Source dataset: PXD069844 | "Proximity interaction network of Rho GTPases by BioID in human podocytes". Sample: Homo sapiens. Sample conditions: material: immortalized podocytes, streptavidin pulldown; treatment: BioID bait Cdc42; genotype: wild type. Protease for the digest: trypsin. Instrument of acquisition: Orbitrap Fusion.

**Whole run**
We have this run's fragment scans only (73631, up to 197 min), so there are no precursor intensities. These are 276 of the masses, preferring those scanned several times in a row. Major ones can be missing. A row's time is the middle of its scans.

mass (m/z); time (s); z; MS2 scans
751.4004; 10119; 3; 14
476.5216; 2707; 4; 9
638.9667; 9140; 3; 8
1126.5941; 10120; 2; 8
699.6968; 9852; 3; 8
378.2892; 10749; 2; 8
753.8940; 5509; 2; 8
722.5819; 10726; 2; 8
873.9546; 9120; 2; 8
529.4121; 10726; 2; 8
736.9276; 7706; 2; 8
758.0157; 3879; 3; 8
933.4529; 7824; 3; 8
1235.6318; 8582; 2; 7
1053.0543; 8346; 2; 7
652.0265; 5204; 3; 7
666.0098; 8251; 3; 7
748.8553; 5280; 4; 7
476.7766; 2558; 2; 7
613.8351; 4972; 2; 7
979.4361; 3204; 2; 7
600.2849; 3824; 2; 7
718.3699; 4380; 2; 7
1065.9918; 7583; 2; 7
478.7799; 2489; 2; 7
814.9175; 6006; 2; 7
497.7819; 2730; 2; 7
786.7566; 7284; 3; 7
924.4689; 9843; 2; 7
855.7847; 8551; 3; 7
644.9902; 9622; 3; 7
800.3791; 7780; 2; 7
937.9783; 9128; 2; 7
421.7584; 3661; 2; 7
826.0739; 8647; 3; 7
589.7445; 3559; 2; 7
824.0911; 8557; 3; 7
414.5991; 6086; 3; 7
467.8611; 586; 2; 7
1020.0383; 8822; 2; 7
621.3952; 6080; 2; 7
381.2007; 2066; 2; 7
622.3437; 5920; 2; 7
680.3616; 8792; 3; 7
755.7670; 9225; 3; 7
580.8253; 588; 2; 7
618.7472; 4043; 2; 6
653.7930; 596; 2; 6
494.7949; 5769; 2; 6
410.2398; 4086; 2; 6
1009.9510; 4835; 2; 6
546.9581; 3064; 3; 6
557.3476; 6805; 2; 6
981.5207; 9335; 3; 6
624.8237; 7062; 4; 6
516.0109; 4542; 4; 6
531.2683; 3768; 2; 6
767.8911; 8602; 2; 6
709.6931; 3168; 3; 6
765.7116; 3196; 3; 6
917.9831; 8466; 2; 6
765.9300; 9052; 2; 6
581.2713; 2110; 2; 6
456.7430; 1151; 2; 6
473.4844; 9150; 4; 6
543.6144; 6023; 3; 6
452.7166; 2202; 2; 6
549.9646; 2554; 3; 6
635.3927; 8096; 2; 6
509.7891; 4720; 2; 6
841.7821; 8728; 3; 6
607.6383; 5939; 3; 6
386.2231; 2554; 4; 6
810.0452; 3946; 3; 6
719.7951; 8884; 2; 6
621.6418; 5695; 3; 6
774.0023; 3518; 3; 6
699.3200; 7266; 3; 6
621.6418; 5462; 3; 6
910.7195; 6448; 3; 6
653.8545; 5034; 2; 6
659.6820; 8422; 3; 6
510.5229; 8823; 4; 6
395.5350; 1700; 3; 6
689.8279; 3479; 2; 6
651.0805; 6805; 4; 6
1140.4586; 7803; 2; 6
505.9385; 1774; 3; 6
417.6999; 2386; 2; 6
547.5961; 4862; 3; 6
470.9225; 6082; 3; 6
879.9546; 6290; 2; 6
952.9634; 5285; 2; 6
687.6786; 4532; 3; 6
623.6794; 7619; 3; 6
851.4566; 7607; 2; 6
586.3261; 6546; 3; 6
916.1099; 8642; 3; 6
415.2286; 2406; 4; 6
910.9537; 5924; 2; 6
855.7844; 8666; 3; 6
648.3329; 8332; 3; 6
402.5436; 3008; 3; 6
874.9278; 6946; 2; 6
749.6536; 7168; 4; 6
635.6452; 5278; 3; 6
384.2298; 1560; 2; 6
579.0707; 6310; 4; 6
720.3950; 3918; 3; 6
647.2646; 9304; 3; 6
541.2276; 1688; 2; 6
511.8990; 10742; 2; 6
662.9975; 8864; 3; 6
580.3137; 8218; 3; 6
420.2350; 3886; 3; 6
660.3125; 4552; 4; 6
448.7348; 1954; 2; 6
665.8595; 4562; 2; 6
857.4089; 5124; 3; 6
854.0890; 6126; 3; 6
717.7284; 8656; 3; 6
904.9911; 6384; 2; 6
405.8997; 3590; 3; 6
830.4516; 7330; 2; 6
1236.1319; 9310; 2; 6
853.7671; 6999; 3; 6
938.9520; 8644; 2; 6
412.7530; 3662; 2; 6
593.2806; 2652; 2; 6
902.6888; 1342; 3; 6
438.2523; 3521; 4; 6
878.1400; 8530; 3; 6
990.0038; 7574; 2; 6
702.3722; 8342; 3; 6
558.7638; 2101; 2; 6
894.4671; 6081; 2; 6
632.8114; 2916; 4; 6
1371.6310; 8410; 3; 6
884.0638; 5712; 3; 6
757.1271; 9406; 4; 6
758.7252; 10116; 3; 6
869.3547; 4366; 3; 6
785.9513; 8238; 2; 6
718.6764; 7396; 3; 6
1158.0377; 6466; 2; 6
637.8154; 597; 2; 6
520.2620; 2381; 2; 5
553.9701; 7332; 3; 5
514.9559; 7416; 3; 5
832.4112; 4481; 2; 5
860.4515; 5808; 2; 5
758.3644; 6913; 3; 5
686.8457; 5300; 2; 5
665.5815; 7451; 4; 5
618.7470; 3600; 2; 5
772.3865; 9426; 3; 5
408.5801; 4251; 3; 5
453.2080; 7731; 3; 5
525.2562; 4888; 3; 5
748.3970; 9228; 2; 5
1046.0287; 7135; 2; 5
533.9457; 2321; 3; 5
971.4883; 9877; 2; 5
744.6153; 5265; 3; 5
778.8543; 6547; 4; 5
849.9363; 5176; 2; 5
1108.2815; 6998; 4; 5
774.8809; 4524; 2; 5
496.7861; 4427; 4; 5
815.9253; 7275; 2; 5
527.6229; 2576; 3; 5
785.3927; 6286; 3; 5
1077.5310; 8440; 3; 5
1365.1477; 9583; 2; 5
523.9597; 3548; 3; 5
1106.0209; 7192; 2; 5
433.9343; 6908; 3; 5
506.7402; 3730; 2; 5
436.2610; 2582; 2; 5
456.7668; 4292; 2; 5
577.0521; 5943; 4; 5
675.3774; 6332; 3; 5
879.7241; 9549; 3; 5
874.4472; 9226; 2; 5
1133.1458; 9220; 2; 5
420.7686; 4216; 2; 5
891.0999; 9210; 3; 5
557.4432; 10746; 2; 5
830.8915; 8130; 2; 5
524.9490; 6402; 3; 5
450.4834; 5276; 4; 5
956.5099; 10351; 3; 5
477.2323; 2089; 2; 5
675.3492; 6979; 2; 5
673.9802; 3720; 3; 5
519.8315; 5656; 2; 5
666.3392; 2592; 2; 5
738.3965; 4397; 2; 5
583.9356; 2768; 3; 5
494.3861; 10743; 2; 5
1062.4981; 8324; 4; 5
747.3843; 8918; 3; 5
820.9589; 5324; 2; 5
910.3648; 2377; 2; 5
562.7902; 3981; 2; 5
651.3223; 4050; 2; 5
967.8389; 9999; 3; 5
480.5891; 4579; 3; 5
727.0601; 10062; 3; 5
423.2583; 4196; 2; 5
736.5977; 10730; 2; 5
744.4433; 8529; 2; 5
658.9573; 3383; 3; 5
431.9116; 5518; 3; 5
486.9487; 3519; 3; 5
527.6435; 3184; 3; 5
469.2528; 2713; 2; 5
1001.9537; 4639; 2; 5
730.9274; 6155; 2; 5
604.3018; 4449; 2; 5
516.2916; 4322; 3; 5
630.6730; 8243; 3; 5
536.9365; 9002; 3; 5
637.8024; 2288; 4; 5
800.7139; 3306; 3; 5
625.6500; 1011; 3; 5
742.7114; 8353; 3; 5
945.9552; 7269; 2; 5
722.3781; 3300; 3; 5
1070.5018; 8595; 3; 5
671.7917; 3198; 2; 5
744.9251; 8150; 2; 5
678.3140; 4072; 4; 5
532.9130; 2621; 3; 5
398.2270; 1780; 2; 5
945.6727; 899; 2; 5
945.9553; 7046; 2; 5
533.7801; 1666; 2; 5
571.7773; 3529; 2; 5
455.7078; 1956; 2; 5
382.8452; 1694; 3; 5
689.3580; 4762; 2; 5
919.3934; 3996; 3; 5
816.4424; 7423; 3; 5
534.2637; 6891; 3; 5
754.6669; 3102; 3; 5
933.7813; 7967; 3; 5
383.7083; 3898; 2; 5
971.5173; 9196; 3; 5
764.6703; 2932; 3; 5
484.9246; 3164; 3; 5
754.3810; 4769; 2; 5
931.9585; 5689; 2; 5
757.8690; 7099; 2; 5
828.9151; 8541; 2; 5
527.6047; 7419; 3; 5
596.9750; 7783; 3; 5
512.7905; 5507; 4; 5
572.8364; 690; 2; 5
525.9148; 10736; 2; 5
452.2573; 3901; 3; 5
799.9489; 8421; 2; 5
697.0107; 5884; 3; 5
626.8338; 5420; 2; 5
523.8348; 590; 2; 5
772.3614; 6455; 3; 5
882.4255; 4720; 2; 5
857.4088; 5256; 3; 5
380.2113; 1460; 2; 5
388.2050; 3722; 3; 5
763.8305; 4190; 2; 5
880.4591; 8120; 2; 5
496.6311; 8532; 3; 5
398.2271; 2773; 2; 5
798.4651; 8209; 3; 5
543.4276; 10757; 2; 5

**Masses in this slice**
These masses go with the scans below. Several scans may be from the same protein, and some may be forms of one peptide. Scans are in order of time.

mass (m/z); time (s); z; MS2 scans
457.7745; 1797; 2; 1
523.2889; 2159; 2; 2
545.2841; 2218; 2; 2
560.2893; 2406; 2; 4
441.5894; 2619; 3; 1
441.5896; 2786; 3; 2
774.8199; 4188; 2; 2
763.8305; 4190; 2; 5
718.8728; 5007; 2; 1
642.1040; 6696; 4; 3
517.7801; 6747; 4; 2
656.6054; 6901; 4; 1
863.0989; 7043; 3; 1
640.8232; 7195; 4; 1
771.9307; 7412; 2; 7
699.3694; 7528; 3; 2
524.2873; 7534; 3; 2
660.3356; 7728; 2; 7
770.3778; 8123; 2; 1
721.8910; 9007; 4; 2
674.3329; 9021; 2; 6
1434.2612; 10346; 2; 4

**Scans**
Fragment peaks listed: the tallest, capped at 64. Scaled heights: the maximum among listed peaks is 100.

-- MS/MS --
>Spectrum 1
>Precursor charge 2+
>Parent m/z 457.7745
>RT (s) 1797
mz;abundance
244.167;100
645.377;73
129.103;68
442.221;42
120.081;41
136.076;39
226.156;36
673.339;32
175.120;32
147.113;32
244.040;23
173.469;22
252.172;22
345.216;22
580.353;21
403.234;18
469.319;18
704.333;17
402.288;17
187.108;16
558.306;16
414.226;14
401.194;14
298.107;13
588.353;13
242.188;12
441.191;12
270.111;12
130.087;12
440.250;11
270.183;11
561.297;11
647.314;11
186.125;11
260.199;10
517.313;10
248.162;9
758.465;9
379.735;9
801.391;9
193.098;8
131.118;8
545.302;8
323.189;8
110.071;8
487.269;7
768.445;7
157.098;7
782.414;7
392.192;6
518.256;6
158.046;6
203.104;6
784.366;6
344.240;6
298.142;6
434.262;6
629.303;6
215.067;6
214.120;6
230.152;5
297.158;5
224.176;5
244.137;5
Peaks accounted for: 129.103 a1; 157.098 b1; 175.120 y1; 242.188 a2; 252.172 b2-H2O; 270.183 b2; 323.189 y6^2; 379.735 y7^2; 402.288 y3; 517.313 y4; 588.353 y5; 645.377 y6; 758.465 y7
Proposed sequence: [Formyl]-KLGADKVR (0.70) or K[Formyl]LGADKVR (0.15)
From: Bifunctional ligase/repressor BirA (birA, P06709, Escherichia coli), a common contaminant

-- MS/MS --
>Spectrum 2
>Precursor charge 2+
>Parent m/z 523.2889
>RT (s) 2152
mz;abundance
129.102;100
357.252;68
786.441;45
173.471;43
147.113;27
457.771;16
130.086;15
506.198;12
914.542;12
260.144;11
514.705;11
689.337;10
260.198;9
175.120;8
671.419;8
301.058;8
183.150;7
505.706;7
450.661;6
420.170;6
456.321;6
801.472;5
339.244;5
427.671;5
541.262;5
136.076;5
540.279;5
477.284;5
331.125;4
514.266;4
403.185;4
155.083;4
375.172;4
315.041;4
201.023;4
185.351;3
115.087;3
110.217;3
Peaks accounted for: 129.102 y1-H2O; 130.086 y1-NH3; 147.113 y1; 260.144 b2; 260.198 y2; 331.125 internal DNT; 339.244 y3-H2O; 357.252 y3; 375.172 b3; 456.321 y4; 457.771 y8^2; 671.419 y6; 689.337 b6; 786.441 y7; 914.542 y8
Proposed sequence: MKDNTVPLK (0.99)
From: Bifunctional ligase/repressor BirA (birA, P06709, Escherichia coli), a common contaminant

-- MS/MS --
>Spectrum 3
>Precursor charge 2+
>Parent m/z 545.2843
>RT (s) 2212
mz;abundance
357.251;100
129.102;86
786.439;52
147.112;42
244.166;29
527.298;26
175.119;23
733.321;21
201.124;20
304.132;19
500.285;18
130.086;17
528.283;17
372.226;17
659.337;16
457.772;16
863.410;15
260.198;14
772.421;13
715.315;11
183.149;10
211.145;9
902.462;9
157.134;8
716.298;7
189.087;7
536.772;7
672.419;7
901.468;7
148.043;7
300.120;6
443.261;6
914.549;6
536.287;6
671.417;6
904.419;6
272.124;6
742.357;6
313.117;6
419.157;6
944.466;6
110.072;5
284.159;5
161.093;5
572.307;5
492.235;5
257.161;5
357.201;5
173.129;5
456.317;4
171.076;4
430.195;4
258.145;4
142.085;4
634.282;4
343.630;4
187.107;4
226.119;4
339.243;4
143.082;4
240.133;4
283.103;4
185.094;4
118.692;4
Against scan 2, this peptide measures about 43.99 Da heavier. Recurring here: scan 2's y1, y2, y3, y4, y6, y7 and y8^2. Shifted by that mass: scan 2's b2 to 304.132, b3 to 419.157, b6 to 733.321.
Peaks accounted for: 129.102 y1-H2O; 130.086 y1-NH3; 147.112 y1; 148.043 a1; 173.129 internal TV-CO; 183.149 internal PL-CO; 201.124 internal TV; 211.145 internal PL; 240.133 b2-CH4SO; 260.198 y2; 304.132 b2; 339.243 y3-H2O; 357.251 y3; 419.157 b3; 430.195 internal DNTV; 456.317 y4; 457.772 y8^2; 536.287 prec-H2O^2; 536.772 prec-NH3^2; 671.417 y6; 715.315 b6-H2O; 716.298 b6-NH3; 733.321 b6; 786.439 y7
Proposed sequence: [Formyl]-M[Oxidation]KDNTVPLK (0.90)
From: Bifunctional ligase/repressor BirA (birA, P06709, Escherichia coli), a common contaminant

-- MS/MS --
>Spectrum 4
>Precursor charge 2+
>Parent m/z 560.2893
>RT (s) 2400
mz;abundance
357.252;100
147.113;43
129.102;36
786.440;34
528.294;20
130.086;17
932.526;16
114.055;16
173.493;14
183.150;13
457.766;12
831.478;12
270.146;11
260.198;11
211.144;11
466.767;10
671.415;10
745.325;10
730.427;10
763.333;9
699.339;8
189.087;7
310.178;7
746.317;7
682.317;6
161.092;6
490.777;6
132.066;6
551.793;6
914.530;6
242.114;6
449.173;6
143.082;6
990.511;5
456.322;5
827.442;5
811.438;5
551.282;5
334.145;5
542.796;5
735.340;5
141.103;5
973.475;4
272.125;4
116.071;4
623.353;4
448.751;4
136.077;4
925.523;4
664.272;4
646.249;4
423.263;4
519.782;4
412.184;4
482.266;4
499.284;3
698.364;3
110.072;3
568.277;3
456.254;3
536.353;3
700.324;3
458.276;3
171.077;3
Relative to scan 3, the neutral mass is about 30.01 Da heavier. Shared peaks include that scan's y1, y2, y3, y4, y6 and y7. Shifted by that mass: scan 3's b2 to 334.145, b3 to 449.173, b6 to 763.333.
Peaks accounted for: 129.102 y1-H2O; 130.086 y1-NH3; 147.113 y1; 183.150 internal PL-CO; 211.144 internal PL; 260.198 y2; 270.146 b2-CH4SO; 334.145 b2; 357.252 y3; 449.173 b3; 456.322 y4; 528.294 prec-CH4SO^2; 551.282 prec-H2O^2; 646.249 b5-H2O; 664.272 b5; 671.415 y6; 699.339 b6-CH4SO; 735.340 a6; 745.325 b6-H2O; 763.333 b6; 786.440 y7; 973.475 b8
Proposed sequence: M[Oxidation]K[Carboxymethyl]DNTVPLK (0.75)
From: Bifunctional ligase/repressor BirA (birA, P06709, Escherichia coli), a common contaminant, if the peptide is right

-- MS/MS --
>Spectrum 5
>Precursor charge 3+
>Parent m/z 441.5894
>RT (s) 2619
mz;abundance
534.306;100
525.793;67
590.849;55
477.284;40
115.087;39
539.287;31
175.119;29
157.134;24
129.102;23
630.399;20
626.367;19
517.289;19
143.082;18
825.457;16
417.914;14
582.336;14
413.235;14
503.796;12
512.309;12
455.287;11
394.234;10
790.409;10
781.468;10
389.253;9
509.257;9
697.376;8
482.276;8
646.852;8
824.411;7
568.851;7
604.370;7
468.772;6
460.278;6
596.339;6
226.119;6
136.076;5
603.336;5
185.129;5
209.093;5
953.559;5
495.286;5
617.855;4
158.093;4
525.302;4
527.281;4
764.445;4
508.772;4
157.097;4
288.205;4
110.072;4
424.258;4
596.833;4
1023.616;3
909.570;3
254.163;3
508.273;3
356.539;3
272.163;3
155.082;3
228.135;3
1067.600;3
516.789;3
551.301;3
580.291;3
Peaks accounted for: nothing assigned
Proposed sequence: unidentified

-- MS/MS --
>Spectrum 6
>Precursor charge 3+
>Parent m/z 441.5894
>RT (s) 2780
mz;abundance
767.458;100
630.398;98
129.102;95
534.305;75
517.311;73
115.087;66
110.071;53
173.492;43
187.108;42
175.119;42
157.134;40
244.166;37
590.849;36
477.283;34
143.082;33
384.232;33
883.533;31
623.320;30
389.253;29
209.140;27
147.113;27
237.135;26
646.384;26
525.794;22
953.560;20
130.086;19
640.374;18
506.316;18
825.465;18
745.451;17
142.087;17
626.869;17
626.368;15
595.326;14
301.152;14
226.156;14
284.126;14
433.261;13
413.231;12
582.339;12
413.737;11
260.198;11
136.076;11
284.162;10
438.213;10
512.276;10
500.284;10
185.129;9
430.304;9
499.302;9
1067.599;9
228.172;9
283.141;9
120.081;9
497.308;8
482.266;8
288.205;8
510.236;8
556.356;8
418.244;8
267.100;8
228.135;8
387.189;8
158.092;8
Peaks accounted for: 110.071 immonium H; 115.087 a2; 143.082 b2; 157.134 internal AI-CO; 158.092 y1-NH3; 175.119 y1; 185.129 internal AI; 228.135 internal IN; 228.172 a3; 288.205 y2; 301.152 internal NK[Carboxymethyl]; 384.232 y6^2; 389.253 y3; 438.213 internal NK[Carboxymethyl]H; 477.283 y7^2; 499.302 y4-H2O; 500.284 y4-NH3; 517.311 y4; 525.794 y8-NH3^2; 534.305 y8^2; 582.339 y9-NH3^2; 590.849 y9^2; 626.368 y10^2; 626.869 y10^2 M+1; 630.398 y5; 767.458 y6; 953.560 y7; 1067.599 y8
Proposed sequence: AAINK[Carboxymethyl]HIQTLR (0.75)
From: Bifunctional ligase/repressor BirA (birA, P06709, Escherichia coli), a common contaminant, if the peptide is right

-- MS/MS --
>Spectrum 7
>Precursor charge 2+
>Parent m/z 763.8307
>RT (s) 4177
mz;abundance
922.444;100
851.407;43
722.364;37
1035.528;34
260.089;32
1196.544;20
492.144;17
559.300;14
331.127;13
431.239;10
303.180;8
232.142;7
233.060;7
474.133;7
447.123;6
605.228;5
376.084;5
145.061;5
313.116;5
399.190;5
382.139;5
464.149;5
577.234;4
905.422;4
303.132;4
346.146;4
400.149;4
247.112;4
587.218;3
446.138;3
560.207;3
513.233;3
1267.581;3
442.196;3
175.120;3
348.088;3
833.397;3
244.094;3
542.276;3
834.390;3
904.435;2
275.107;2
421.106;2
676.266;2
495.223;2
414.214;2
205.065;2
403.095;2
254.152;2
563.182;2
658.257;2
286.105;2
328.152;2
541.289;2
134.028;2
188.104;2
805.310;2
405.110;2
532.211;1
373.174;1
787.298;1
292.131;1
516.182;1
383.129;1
Peaks accounted for: 145.061 b2; 175.120 y1; 205.065 internal AC[Carboxymethyl]-CO; 232.142 y2; 233.060 internal AC[Carboxymethyl]; 244.094 internal GDA; 247.112 internal C[Carboxymethyl]I-CO; 260.089 b3; 275.107 internal C[Carboxymethyl]I; 292.131 internal YQ; 303.132 a4; 303.180 y3; 313.116 b4-H2O; 331.127 b4; 346.146 internal AC[Carboxymethyl]I; 348.088 internal DAC[Carboxymethyl]; 405.110 internal GDAC[Carboxymethyl]; 414.214 y4-NH3; 431.239 y4; 464.149 a5; 474.133 b5-H2O; 492.144 b5; 542.276 y5-NH3; 559.300 y5; 577.234 a6; 587.218 b6-H2O; 605.228 b6; 658.257 b7-H2O; 676.266 b7; 722.364 y6; 787.298 b8-H2O; 805.310 b8; 833.397 y7-H2O; 851.407 y7; 904.435 y8-H2O; 905.422 y8-NH3; 922.444 y8; 1035.528 y9; 1196.544 y10; 1267.581 y11
Proposed sequence: SGDAC[Carboxymethyl]IAEYQQAGR (0.99)
From: Bifunctional ligase/repressor BirA (birA, P06709, Escherichia coli), a common contaminant

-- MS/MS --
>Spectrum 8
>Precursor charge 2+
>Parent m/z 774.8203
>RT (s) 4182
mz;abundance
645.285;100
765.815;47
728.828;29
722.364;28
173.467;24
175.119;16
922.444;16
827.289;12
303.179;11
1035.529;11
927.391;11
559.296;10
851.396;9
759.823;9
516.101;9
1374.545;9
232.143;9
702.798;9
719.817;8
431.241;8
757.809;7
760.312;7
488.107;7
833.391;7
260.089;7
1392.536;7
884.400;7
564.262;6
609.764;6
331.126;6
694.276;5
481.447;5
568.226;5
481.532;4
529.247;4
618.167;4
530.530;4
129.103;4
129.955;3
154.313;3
Peaks accounted for: nothing assigned
Proposed sequence: no confident match

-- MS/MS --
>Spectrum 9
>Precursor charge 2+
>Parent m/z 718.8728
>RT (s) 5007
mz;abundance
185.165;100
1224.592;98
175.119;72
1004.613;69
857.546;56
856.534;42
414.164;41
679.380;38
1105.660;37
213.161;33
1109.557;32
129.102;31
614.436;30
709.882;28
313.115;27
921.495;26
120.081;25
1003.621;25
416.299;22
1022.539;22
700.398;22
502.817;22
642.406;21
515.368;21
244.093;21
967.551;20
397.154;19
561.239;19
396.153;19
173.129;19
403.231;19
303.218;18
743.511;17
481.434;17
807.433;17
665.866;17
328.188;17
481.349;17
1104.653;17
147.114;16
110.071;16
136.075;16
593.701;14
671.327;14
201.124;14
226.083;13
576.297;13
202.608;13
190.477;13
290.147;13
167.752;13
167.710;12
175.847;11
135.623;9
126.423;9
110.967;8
Peaks accounted for: 136.075 immonium Y; 175.119 y1; 185.165 a2; 213.161 b2; 290.147 y2; 328.188 b3; 403.231 y3; 679.380 y5; 807.433 y6; 1022.539 y8; 1109.557 y9; 1224.592 y10
Proposed sequence: VIDSTNQYLLDR (0.99)
From: Bifunctional ligase/repressor BirA (birA, P06709, Escherichia coli), a common contaminant

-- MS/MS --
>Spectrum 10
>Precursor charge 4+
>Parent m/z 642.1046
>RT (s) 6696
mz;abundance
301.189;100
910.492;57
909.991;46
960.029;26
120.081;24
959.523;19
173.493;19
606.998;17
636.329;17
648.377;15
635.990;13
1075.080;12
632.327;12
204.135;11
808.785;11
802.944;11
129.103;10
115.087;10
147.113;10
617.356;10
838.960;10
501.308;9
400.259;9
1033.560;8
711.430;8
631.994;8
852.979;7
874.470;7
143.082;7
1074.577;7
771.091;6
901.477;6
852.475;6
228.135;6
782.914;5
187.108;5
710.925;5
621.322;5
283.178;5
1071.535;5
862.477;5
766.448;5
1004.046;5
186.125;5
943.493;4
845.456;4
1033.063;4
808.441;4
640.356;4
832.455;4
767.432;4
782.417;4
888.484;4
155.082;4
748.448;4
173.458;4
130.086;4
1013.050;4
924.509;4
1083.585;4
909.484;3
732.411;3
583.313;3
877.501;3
Peaks accounted for: 115.087 a2; 120.081 immonium F; 129.103 y1-H2O; 130.086 y1-NH3; 143.082 b2; 147.113 y1; 155.082 internal PG; 186.125 y2-H2O; 187.108 y2-NH3; 204.135 y2; 228.135 internal IN; 283.178 y3-H2O; 301.189 y3; 400.259 y4; 501.308 y5; 606.998 b16^3; 617.356 b6-H2O; 648.377 y6; 748.448 b7; 802.944 b14^2; 808.441 y21^3; 845.456 y15^2; 852.475 b15^2; 852.979 b15^2 M+1; 862.477 y8; 901.477 b16-NH3^2; 909.484 y16^2; 909.991 b16^2; 910.492 b16^2 M+1; 959.523 b17^2; 960.029 b17^2 M+1; 1033.063 b18^2; 1033.560 b18^2 M+1; 1074.577 b19-H2O^2; 1075.080 b19-NH3^2; 1083.585 b19^2
Proposed sequence: AAINKHIQTLRDWGVDVFTVPGK (0.99)
From: Bifunctional ligase/repressor BirA (birA, P06709, Escherichia coli), a common contaminant

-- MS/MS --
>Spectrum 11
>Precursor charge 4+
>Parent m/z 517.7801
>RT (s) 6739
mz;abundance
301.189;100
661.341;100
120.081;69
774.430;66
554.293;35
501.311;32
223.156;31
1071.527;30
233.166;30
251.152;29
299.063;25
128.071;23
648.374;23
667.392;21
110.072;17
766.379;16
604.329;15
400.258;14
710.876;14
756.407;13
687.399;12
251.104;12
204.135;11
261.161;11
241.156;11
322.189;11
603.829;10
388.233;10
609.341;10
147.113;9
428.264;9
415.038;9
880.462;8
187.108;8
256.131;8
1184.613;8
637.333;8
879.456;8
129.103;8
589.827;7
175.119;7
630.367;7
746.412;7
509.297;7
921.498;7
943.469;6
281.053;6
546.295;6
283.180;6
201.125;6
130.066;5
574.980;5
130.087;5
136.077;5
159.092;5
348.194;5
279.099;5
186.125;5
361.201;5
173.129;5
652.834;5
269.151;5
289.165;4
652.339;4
Compared with scan 10, this peptide measures about 497.30 Da lighter. The peaks in common include that scan's y1, y2, y3, y4, y5 and y6. Moved by the same mass, divided by the ion's charge: that scan's b7 to 251.152 (b2 here), b14^2 to 554.293 (b9^2 here), b15^2 to 603.829 (b10^2 here), b16^2 to 661.341 (b11^2 here), b17^2 to 710.876 (b12^2 here).
Peaks accounted for: 110.072 immonium H; 120.081 immonium F; 129.103 y1-H2O; 130.087 y1-NH3; 147.113 y1; 159.092 immonium W; 173.129 internal TV-CO; 186.125 y2-H2O; 187.108 y2-NH3; 201.125 internal TV; 204.135 y2; 223.156 a2; 251.152 b2; 283.180 y3-H2O; 301.189 y3; 348.194 internal VFT; 361.201 b3-H2O; 400.258 y4; 501.311 y5; 554.293 b9^2; 603.829 b10^2; 604.329 b10^2 M+1; 630.367 y6-H2O; 648.374 y6; 652.339 b11-H2O^2; 652.834 b11-NH3^2; 661.341 b11^2; 710.876 b12^2
Proposed sequence: HIQTLRDWGVDVFTVPGK (0.99)
From: Bifunctional ligase/repressor BirA (birA, P06709, Escherichia coli), a common contaminant

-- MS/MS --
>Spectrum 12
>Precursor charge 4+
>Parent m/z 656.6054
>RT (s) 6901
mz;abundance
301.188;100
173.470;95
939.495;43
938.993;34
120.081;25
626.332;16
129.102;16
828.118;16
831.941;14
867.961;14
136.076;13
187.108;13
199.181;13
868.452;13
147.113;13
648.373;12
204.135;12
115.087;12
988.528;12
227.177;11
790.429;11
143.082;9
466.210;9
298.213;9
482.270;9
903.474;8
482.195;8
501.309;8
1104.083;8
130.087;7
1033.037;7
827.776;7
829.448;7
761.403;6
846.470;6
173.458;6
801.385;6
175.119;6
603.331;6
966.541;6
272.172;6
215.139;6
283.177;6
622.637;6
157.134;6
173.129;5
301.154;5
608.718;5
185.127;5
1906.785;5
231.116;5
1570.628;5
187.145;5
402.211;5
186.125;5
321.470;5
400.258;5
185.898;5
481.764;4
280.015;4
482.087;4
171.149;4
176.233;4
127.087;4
Peaks accounted for: 115.087 a2; 120.081 immonium F; 129.102 y1-H2O; 130.087 y1-NH3; 143.082 b2; 147.113 y1; 157.134 internal AI-CO; 185.127 internal AI; 186.125 y2-H2O; 187.108 y2-NH3; 187.145 internal TL-CO; 204.135 y2; 215.139 internal TL; 283.177 y3-H2O; 301.154 internal NK[Carboxymethyl]; 301.188 y3; 400.258 y4; 501.309 y5; 626.332 b16^3; 648.373 y6; 827.776 y21^3; 831.941 b14^2; 938.993 b16^2; 939.495 b16^2 M+1; 988.528 b17^2; 1104.083 b19-NH3^2
Proposed sequence: AAINK[Carboxymethyl]HIQTLRDWGVDVFTVPGK (0.30)
From: Bifunctional ligase/repressor BirA (birA, P06709, Escherichia coli), a common contaminant, if the peptide is right

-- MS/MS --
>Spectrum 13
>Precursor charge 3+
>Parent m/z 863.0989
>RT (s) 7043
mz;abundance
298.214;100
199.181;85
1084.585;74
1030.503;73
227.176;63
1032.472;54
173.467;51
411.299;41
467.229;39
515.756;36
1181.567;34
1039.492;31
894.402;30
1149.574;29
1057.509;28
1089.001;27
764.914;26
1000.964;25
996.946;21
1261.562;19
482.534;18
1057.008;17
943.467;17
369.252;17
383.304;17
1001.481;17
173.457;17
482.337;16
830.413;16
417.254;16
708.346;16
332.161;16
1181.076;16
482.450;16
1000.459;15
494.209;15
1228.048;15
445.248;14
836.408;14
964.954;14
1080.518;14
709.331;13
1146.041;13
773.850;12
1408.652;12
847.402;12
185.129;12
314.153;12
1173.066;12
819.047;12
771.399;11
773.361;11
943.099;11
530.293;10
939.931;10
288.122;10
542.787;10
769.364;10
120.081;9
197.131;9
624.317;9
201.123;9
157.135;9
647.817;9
Peaks accounted for: 120.081 immonium F; 199.181 a2; 227.176 b2; 288.122 internal GET; 298.214 b3; 369.252 internal ALLA; 383.304 a4; 411.299 b4; 494.209 y4; 708.346 y6; 773.361 y14^2; 830.413 y8-CH4SO; 894.402 y8; 939.931 y17^2; 964.954 y18-CH4SO^2; 996.946 y18^2; 1032.472 y19^2; 1057.008 y20-CH4SO^2; 1057.509 y20-CH4SO^2 M+1; 1089.001 y20^2; 1149.574 b22^2; 1181.076 y22^2; 1408.652 y13
Proposed sequence: LIALLANGEFHSGEQLGETLGM[Oxidation]S[Formyl]R (0.85)
From: Bifunctional ligase/repressor BirA (birA, P06709, Escherichia coli), a common contaminant

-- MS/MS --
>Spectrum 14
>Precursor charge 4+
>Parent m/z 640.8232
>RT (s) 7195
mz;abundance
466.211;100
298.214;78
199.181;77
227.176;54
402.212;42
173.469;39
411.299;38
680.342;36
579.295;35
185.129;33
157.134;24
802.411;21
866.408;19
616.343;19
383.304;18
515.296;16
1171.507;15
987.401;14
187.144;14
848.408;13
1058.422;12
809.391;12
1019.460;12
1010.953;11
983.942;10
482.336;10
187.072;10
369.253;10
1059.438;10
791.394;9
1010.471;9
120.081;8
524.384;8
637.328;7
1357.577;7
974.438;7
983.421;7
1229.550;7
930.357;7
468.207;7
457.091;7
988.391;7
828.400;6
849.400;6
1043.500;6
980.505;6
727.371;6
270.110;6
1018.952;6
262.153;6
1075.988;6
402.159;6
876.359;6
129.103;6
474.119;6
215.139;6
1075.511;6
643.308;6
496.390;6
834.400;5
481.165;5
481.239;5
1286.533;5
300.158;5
Against scan 13, the neutral mass is about 27.01 Da lighter. Shared peaks include scan 13's b2, b3 and b4. Shifted by that mass, divided by the ion's charge: scan 13's y18^2 to 983.421, y19^2 to 1018.952, y20^2 to 1075.511.
Peaks accounted for: 120.081 immonium F; 157.134 internal IA-CO; 185.129 internal IA; 187.072 internal AN[Deamidated]; 187.144 internal TL-CO; 199.181 a2; 215.139 internal TL; 227.176 b2; 262.153 y2; 298.214 b3; 300.158 internal LAN[Deamidated]; 369.253 internal ALLA; 383.304 a4; 402.212 y4-CH4SO; 411.299 b4; 466.211 y4; 481.239 y9-H2O^2; 496.390 a5; 515.296 y5-CH4SO; 524.384 b5; 579.295 y5; 616.343 y6-CH4SO; 680.342 y6; 727.371 b14^2; 791.394 b15^2; 802.411 y8-CH4SO; 809.391 y7; 848.408 y8-H2O; 866.408 y8; 974.438 y18-H2O^2; 983.421 y18^2; 1018.952 y19^2; 1019.460 y19^2 M+1; 1043.500 y20-CH4SO^2; 1075.511 y20^2
Proposed sequence: LIALLAN[Deamidated]GEFHSGEQLGETLGM[Oxidation]SR (0.98)
From: Bifunctional ligase/repressor BirA (birA, P06709, Escherichia coli), a common contaminant

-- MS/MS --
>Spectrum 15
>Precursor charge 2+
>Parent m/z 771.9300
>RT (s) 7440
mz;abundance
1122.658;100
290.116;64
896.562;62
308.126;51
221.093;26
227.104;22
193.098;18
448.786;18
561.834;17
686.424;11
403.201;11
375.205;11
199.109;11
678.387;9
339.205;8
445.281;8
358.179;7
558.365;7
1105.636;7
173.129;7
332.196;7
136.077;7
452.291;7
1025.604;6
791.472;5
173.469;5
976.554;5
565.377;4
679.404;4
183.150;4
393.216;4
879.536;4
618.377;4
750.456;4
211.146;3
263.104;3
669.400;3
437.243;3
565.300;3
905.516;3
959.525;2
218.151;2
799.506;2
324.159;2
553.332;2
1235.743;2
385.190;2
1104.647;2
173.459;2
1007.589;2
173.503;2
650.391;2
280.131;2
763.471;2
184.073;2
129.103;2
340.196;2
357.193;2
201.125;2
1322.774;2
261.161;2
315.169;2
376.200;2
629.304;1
Peaks accounted for: 129.103 y1-H2O; 136.077 immonium Y; 183.150 internal LP-CO; 193.098 a2; 199.109 internal PE-CO; 201.125 y2-NH3; 211.146 internal LP; 218.151 y2; 221.093 b2; 227.104 internal PE; 280.131 a3; 290.116 b3-H2O; 308.126 b3; 315.169 y3-NH3; 324.159 internal PEP; 332.196 y3; 339.205 internal PIQ; 403.201 b4-H2O; 437.243 internal LPEP; 445.281 y4; 448.786 y8^2; 452.291 internal PIQL; 558.365 y5; 561.834 y10^2; 565.300 internal PEPIQ; 565.377 internal PIQLL; 618.377 y11^2; 629.304 b6-H2O; 669.400 y6-NH3; 678.387 internal PEPIQL; 686.424 y6; 799.506 y7; 879.536 y8-NH3; 896.562 y8; 1007.589 y9-H2O; 1025.604 y9; 1104.647 y10-H2O; 1105.636 y10-NH3; 1122.658 y10; 1235.743 y11; 1322.774 y12
Proposed sequence: GYSLPEPIQLLNAK (0.99)
From: Bifunctional ligase/repressor BirA (birA, P06709, Escherichia coli), a common contaminant

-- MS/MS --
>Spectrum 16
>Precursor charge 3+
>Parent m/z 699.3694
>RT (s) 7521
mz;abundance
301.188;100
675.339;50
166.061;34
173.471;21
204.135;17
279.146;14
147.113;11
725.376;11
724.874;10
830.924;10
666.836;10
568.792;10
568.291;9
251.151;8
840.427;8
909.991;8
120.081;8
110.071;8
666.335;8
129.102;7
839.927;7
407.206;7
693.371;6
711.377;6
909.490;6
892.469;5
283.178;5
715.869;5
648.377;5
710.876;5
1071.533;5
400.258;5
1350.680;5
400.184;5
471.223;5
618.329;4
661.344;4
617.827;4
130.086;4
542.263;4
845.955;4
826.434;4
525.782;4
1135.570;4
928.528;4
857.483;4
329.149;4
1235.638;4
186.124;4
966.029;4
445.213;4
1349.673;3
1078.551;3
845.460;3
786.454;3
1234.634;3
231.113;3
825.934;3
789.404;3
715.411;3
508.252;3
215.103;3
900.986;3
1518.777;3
Against scan 11, the neutral mass is about 28.00 Da heavier. The peaks in common include that scan's y1, y2, y3, y4 and y6. Moved by the same mass, divided by the ion's charge: scan 11's b2 to 279.146, b9^2 to 568.291, b10^2 to 617.827, b11^2 to 675.339, b12^2 to 724.874.
Peaks accounted for: 110.071 immonium H; 120.081 immonium F; 129.102 y1-H2O; 130.086 y1-NH3; 147.113 y1; 166.061 b1; 186.124 y2-H2O; 204.135 y2; 215.103 internal VD; 251.151 y5^2; 279.146 b2; 283.178 y3-H2O; 301.188 y3; 400.258 y4; 407.206 b3; 508.252 b4; 568.291 b9^2; 568.792 b9^2 M+1; 617.827 b10^2; 618.329 b10^2 M+1; 648.377 y6; 666.335 b11-H2O^2; 666.836 b11-NH3^2; 675.339 b11^2; 693.371 prec-H2O^3; 715.869 b12-H2O^2; 724.874 b12^2; 725.376 b12^2 M+1; 789.404 b13-H2O^2; 839.927 b14-H2O^2; 840.427 b14-NH3^2; 845.460 y15^2; 845.955 y15^2 M+1; 892.469 b7; 900.986 y16-NH3^2; 909.490 y16^2; 909.991 y16^2 M+1; 966.029 y17^2; 1078.551 b8; 1135.570 b9; 1234.634 b10; 1235.638 b10 M+1; 1349.673 b11; 1350.680 b11 M+1
Proposed sequence: [Formyl]-HIQTLRDWGVDVFTVPGK (0.85)
From: Bifunctional ligase/repressor BirA (birA, P06709, Escherichia coli), a common contaminant

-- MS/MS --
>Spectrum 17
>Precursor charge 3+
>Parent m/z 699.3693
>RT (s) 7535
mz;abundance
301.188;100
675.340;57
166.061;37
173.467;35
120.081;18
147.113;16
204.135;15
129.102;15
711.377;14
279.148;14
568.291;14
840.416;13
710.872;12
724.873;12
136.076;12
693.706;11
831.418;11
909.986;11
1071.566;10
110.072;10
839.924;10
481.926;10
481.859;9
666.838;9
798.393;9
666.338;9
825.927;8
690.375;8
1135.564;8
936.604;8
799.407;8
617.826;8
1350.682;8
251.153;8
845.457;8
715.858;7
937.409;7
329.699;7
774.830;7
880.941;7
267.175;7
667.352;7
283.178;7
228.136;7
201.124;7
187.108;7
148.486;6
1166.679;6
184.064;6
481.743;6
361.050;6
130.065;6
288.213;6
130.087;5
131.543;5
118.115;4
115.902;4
Same precursor as scan 16 and at about the same time. The peaks in common include that scan's b10^2, b11^2, b12^2, y1, y2, y3, y5^2 and y15^2.
Peaks accounted for: 110.072 immonium H; 120.081 immonium F; 129.102 y1-H2O; 130.087 y1-NH3; 147.113 y1; 166.061 b1; 187.108 y2-NH3; 201.124 internal TV; 204.135 y2; 251.153 y5^2; 279.148 b2; 283.178 y3-H2O; 301.188 y3; 568.291 b9^2; 617.826 b10^2; 666.338 b11-H2O^2; 666.838 b11-H2O^2 M+1; 675.340 b11^2; 693.706 prec-NH3^3; 715.858 b12-H2O^2; 724.873 b12^2; 798.393 b13^2; 839.924 b14-H2O^2; 840.416 b14-NH3^2; 845.457 y15^2; 1135.564 b9
Proposed sequence: [Formyl]-HIQTLRDWGVDVFTVPGK (0.85)
From: Bifunctional ligase/repressor BirA (birA, P06709, Escherichia coli), a common contaminant

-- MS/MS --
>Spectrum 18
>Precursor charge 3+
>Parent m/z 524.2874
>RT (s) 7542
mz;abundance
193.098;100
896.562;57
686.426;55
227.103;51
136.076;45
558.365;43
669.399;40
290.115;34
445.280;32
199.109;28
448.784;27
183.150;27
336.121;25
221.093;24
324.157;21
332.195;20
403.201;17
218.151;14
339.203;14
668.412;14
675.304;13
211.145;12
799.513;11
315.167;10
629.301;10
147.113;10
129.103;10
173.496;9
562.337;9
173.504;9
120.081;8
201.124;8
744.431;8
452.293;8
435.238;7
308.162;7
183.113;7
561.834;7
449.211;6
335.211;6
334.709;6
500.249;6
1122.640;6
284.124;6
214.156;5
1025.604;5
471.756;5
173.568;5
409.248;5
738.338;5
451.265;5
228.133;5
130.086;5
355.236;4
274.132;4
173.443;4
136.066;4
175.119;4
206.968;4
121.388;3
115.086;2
Relative to scan 15, the neutral mass is about 27.99 Da heavier. The peaks in common include scan 15's y4, y5, y6, y7, y8, y8^2, y9 and y10^2. Shifted by that mass: scan 15's b3 to 336.121.
Peaks accounted for: 129.103 y1-H2O; 130.086 y1-NH3; 136.076 immonium Y; 147.113 y1; 183.150 internal LP-CO; 193.098 a2; 199.109 internal PE-CO; 201.124 y2-NH3; 211.145 internal LP; 218.151 y2; 221.093 b2; 227.103 internal PE; 228.133 internal LN; 315.167 y3-NH3; 324.157 internal PEP; 332.195 y3; 336.121 b3; 339.203 internal PIQ; 355.236 internal IQL; 445.280 y4; 448.784 y8^2; 449.211 b4; 452.293 internal PIQL; 558.365 y5; 561.834 y10^2; 562.337 y10^2 M+1; 669.399 y6-NH3; 675.304 b6; 686.426 y6; 799.513 y7; 896.562 y8; 1025.604 y9
Proposed sequence: GYS[Formyl]LPEPIQLLNAK (0.70) or [Formyl]-GYSLPEPIQLLNAK (0.15)
From: Bifunctional ligase/repressor BirA (birA, P06709, Escherichia coli), a common contaminant

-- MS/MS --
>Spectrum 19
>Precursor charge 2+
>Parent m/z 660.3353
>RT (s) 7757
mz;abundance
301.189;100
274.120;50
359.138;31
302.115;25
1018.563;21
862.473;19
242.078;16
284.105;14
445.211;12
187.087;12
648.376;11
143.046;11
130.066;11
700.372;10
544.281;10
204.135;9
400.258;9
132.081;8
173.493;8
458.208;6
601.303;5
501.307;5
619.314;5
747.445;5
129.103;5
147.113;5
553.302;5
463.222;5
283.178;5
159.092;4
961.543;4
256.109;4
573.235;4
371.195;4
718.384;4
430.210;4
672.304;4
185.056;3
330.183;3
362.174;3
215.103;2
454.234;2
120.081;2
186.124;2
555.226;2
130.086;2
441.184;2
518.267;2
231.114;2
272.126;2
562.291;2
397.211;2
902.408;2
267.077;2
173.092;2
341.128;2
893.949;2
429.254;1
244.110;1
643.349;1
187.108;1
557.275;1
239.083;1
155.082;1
Relative to scan 11, this peptide measures about 748.44 Da lighter. The peaks in common include that scan's y1, y2, y3, y4, y5 and y6.
Peaks accounted for: 120.081 immonium F; 129.103 y1-H2O; 130.086 y1-NH3; 147.113 y1; 155.082 internal PG; 159.092 immonium W; 186.124 y2-H2O; 187.108 y2-NH3; 204.135 y2; 215.103 internal VD; 244.110 internal WG; 272.126 internal GVD; 274.120 a2; 283.178 y3-H2O; 284.105 b2-H2O; 301.189 y3; 302.115 b2; 341.128 b3-H2O; 359.138 b3; 362.174 internal DVF; 371.195 internal GVDV; 400.258 y4; 430.210 a4; 458.208 b4; 463.222 internal DVFT; 501.307 y5; 555.226 b5-H2O; 573.235 b5; 648.376 y6; 672.304 b6; 747.445 y7; 862.473 y8; 902.408 b8-H2O; 961.543 y9; 1018.563 y10
Proposed sequence: DWGVDVFTVPGK (0.99)
From: Bifunctional ligase/repressor BirA (birA, P06709, Escherichia coli), a common contaminant

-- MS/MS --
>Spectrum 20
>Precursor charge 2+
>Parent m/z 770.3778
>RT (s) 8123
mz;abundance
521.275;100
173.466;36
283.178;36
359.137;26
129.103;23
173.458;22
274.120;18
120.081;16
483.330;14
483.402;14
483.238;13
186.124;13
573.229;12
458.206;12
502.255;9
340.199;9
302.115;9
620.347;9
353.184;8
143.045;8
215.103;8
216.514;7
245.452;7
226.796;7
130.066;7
Against scan 19, the neutral mass is about 220.09 Da heavier. Recurring here: that scan's b2, b3, b4 and b5. Moved by the same mass: that scan's y3 to 521.275 (y5 here), y4 to 620.347 (y6 here).
Peaks accounted for: 120.081 immonium F; 186.124 internal GK; 215.103 internal VD; 274.120 a2; 283.178 internal PGK; 302.115 b2; 340.199 internal PGKG; 359.137 b3; 458.206 b4; 521.275 y5; 573.229 b5; 620.347 y6
Proposed sequence: DWGVDVFTVPGKGY (0.90)
From: Bifunctional ligase/repressor BirA (birA, P06709, Escherichia coli), a common contaminant

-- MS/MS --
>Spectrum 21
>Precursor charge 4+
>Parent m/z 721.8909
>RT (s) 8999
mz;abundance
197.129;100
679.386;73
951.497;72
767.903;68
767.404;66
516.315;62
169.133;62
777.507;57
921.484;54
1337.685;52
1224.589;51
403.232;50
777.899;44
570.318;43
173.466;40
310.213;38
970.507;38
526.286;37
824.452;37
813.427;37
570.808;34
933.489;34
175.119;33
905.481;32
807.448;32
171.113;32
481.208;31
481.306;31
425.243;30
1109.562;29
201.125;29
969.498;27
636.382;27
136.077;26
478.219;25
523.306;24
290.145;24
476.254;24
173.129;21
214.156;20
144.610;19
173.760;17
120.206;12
Compared with scan 9, this peptide measures about 1447.80 Da heavier. The peaks in common include that scan's y1, y2, y3, y5, y6, y9 and y10.
Peaks accounted for: 136.077 immonium Y; 169.133 internal PV-CO; 171.113 internal LG; 175.119 y1; 197.129 internal PV; 214.156 a2; 290.145 y2; 310.213 internal VLP; 403.232 y3; 425.243 internal PVID; 516.315 y4; 636.382 b6-NH3; 679.386 y5; 767.404 y13^2; 767.903 y13^2 M+1; 807.448 y6; 921.484 y7; 951.497 b10-H2O; 969.498 b10; 1109.562 y9; 1224.589 y10; 1337.685 y11
Proposed sequence: QILGQLDGGSVAVLPVIDSTNQYLLDR (0.90)
From: Bifunctional ligase/repressor BirA (birA, P06709, Escherichia coli), a common contaminant

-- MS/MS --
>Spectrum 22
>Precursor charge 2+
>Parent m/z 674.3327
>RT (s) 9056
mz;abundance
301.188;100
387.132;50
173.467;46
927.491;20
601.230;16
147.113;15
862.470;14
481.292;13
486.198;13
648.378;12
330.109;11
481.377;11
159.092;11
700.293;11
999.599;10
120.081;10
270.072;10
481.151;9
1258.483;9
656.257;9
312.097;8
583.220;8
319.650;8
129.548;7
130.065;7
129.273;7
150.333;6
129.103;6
Relative to scan 19, the neutral mass is about 27.99 Da heavier. Shared peaks include scan 19's y1, y3, y6 and y8. Moved by the same mass: scan 19's b2 to 330.109, b3 to 387.132, b4 to 486.198, b5 to 601.230, b6 to 700.293.
Peaks accounted for: 120.081 immonium F; 129.103 y1-H2O; 147.113 y1; 159.092 immonium W; 301.188 y3; 312.097 b2-H2O; 330.109 b2; 387.132 b3; 486.198 b4; 583.220 b5-H2O; 601.230 b5; 648.378 y6; 700.293 b6; 862.470 y8
Proposed sequence: [Formyl]-DWGVDVFTVPGK (0.90)
From: Bifunctional ligase/repressor BirA (birA, P06709, Escherichia coli), a common contaminant

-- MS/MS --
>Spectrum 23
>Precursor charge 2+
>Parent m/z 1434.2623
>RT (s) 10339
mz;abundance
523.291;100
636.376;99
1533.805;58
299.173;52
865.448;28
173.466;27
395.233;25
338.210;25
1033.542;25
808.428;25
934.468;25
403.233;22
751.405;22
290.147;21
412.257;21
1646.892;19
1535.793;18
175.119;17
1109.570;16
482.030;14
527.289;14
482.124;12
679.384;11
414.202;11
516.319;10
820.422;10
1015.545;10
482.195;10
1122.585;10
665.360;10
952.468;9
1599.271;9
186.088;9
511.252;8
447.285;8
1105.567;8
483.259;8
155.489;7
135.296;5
Relative to scan 21, this peptide measures about 17.02 Da lighter. Shared peaks include scan 21's y1, y2, y3, y4, y5 and y9.
Peaks accounted for: 175.119 y1; 186.088 internal GQ; 290.147 y2; 299.173 internal LGQ; 338.210 b3; 395.233 b4; 403.233 y3; 412.257 internal ILGQ; 414.202 internal GQLD; 516.319 y4; 523.291 b5; 636.376 b6; 679.384 y5; 751.405 b7; 808.428 b8; 865.448 b9; 934.468 b10-H2O; 1033.542 b11-H2O; 1105.567 b12-NH3; 1109.570 y9; 1122.585 b12; 1533.805 y13; 1646.892 y14
Proposed sequence: [Gln->pyro-Glu]-QILGQLDGGSVAVLPVIDSTNQYLLDR (0.99)
From: Bifunctional ligase/repressor BirA (birA, P06709, Escherichia coli), a common contaminant

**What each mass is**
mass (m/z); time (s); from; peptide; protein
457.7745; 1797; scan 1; [Formyl]-KLGADKVR (site uncertain); birA of Escherichia coli, a contaminant
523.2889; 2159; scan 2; MKDNTVPLK; birA of Escherichia coli, a contaminant
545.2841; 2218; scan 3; [Formyl]-M[Oxidation]KDNTVPLK; birA of Escherichia coli, a contaminant
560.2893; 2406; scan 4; M[Oxidation]K[Carboxymethyl]DNTVPLK (uncertain); birA of Escherichia coli, a contaminant, if the peptide is right
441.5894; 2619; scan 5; unknown; -
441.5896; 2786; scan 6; AAINK[Carboxymethyl]HIQTLR (uncertain); birA of Escherichia coli, a contaminant, if the peptide is right
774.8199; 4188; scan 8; unknown; -
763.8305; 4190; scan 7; SGDAC[Carboxymethyl]IAEYQQAGR; birA of Escherichia coli, a contaminant
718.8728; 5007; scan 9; VIDSTNQYLLDR; birA of Escherichia coli, a contaminant
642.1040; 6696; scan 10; AAINKHIQTLRDWGVDVFTVPGK; birA of Escherichia coli, a contaminant
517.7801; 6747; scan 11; HIQTLRDWGVDVFTVPGK; birA of Escherichia coli, a contaminant
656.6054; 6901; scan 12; AAINK[Carboxymethyl]HIQTLRDWGVDVFTVPGK (only a guess); birA of Escherichia coli, a contaminant, if the peptide is right
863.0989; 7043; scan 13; LIALLANGEFHSGEQLGETLGM[Oxidation]S[Formyl]R; birA of Escherichia coli, a contaminant
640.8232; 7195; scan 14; LIALLAN[Deamidated]GEFHSGEQLGETLGM[Oxidation]SR; birA of Escherichia coli, a contaminant
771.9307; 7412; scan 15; GYSLPEPIQLLNAK; birA of Escherichia coli, a contaminant
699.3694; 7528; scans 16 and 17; [Formyl]-HIQTLRDWGVDVFTVPGK; birA of Escherichia coli, a contaminant
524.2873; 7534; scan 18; GYS[Formyl]LPEPIQLLNAK (site uncertain); birA of Escherichia coli, a contaminant
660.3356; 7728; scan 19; DWGVDVFTVPGK; birA of Escherichia coli, a contaminant
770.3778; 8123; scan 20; DWGVDVFTVPGKGY; birA of Escherichia coli, a contaminant
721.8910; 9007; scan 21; QILGQLDGGSVAVLPVIDSTNQYLLDR; birA of Escherichia coli, a contaminant
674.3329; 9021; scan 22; [Formyl]-DWGVDVFTVPGK; birA of Escherichia coli, a contaminant
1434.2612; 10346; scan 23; [Gln->pyro-Glu]-QILGQLDGGSVAVLPVIDSTNQYLLDR; birA of Escherichia coli, a contaminant

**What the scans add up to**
- Scans 1, 2, 3, 7, 9, 10, 11, 13, 14, 15, 16, 17, 18, 19, 20, 21, 22 and 23: 11 peptides of Bifunctional ligase/repressor BirA (birA, P06709, Escherichia coli), a common contaminant. These scans cover residues 1-97, 103-116 and 163-170 of its 321 residues. Scans 4, 6 and 12 may belong here too.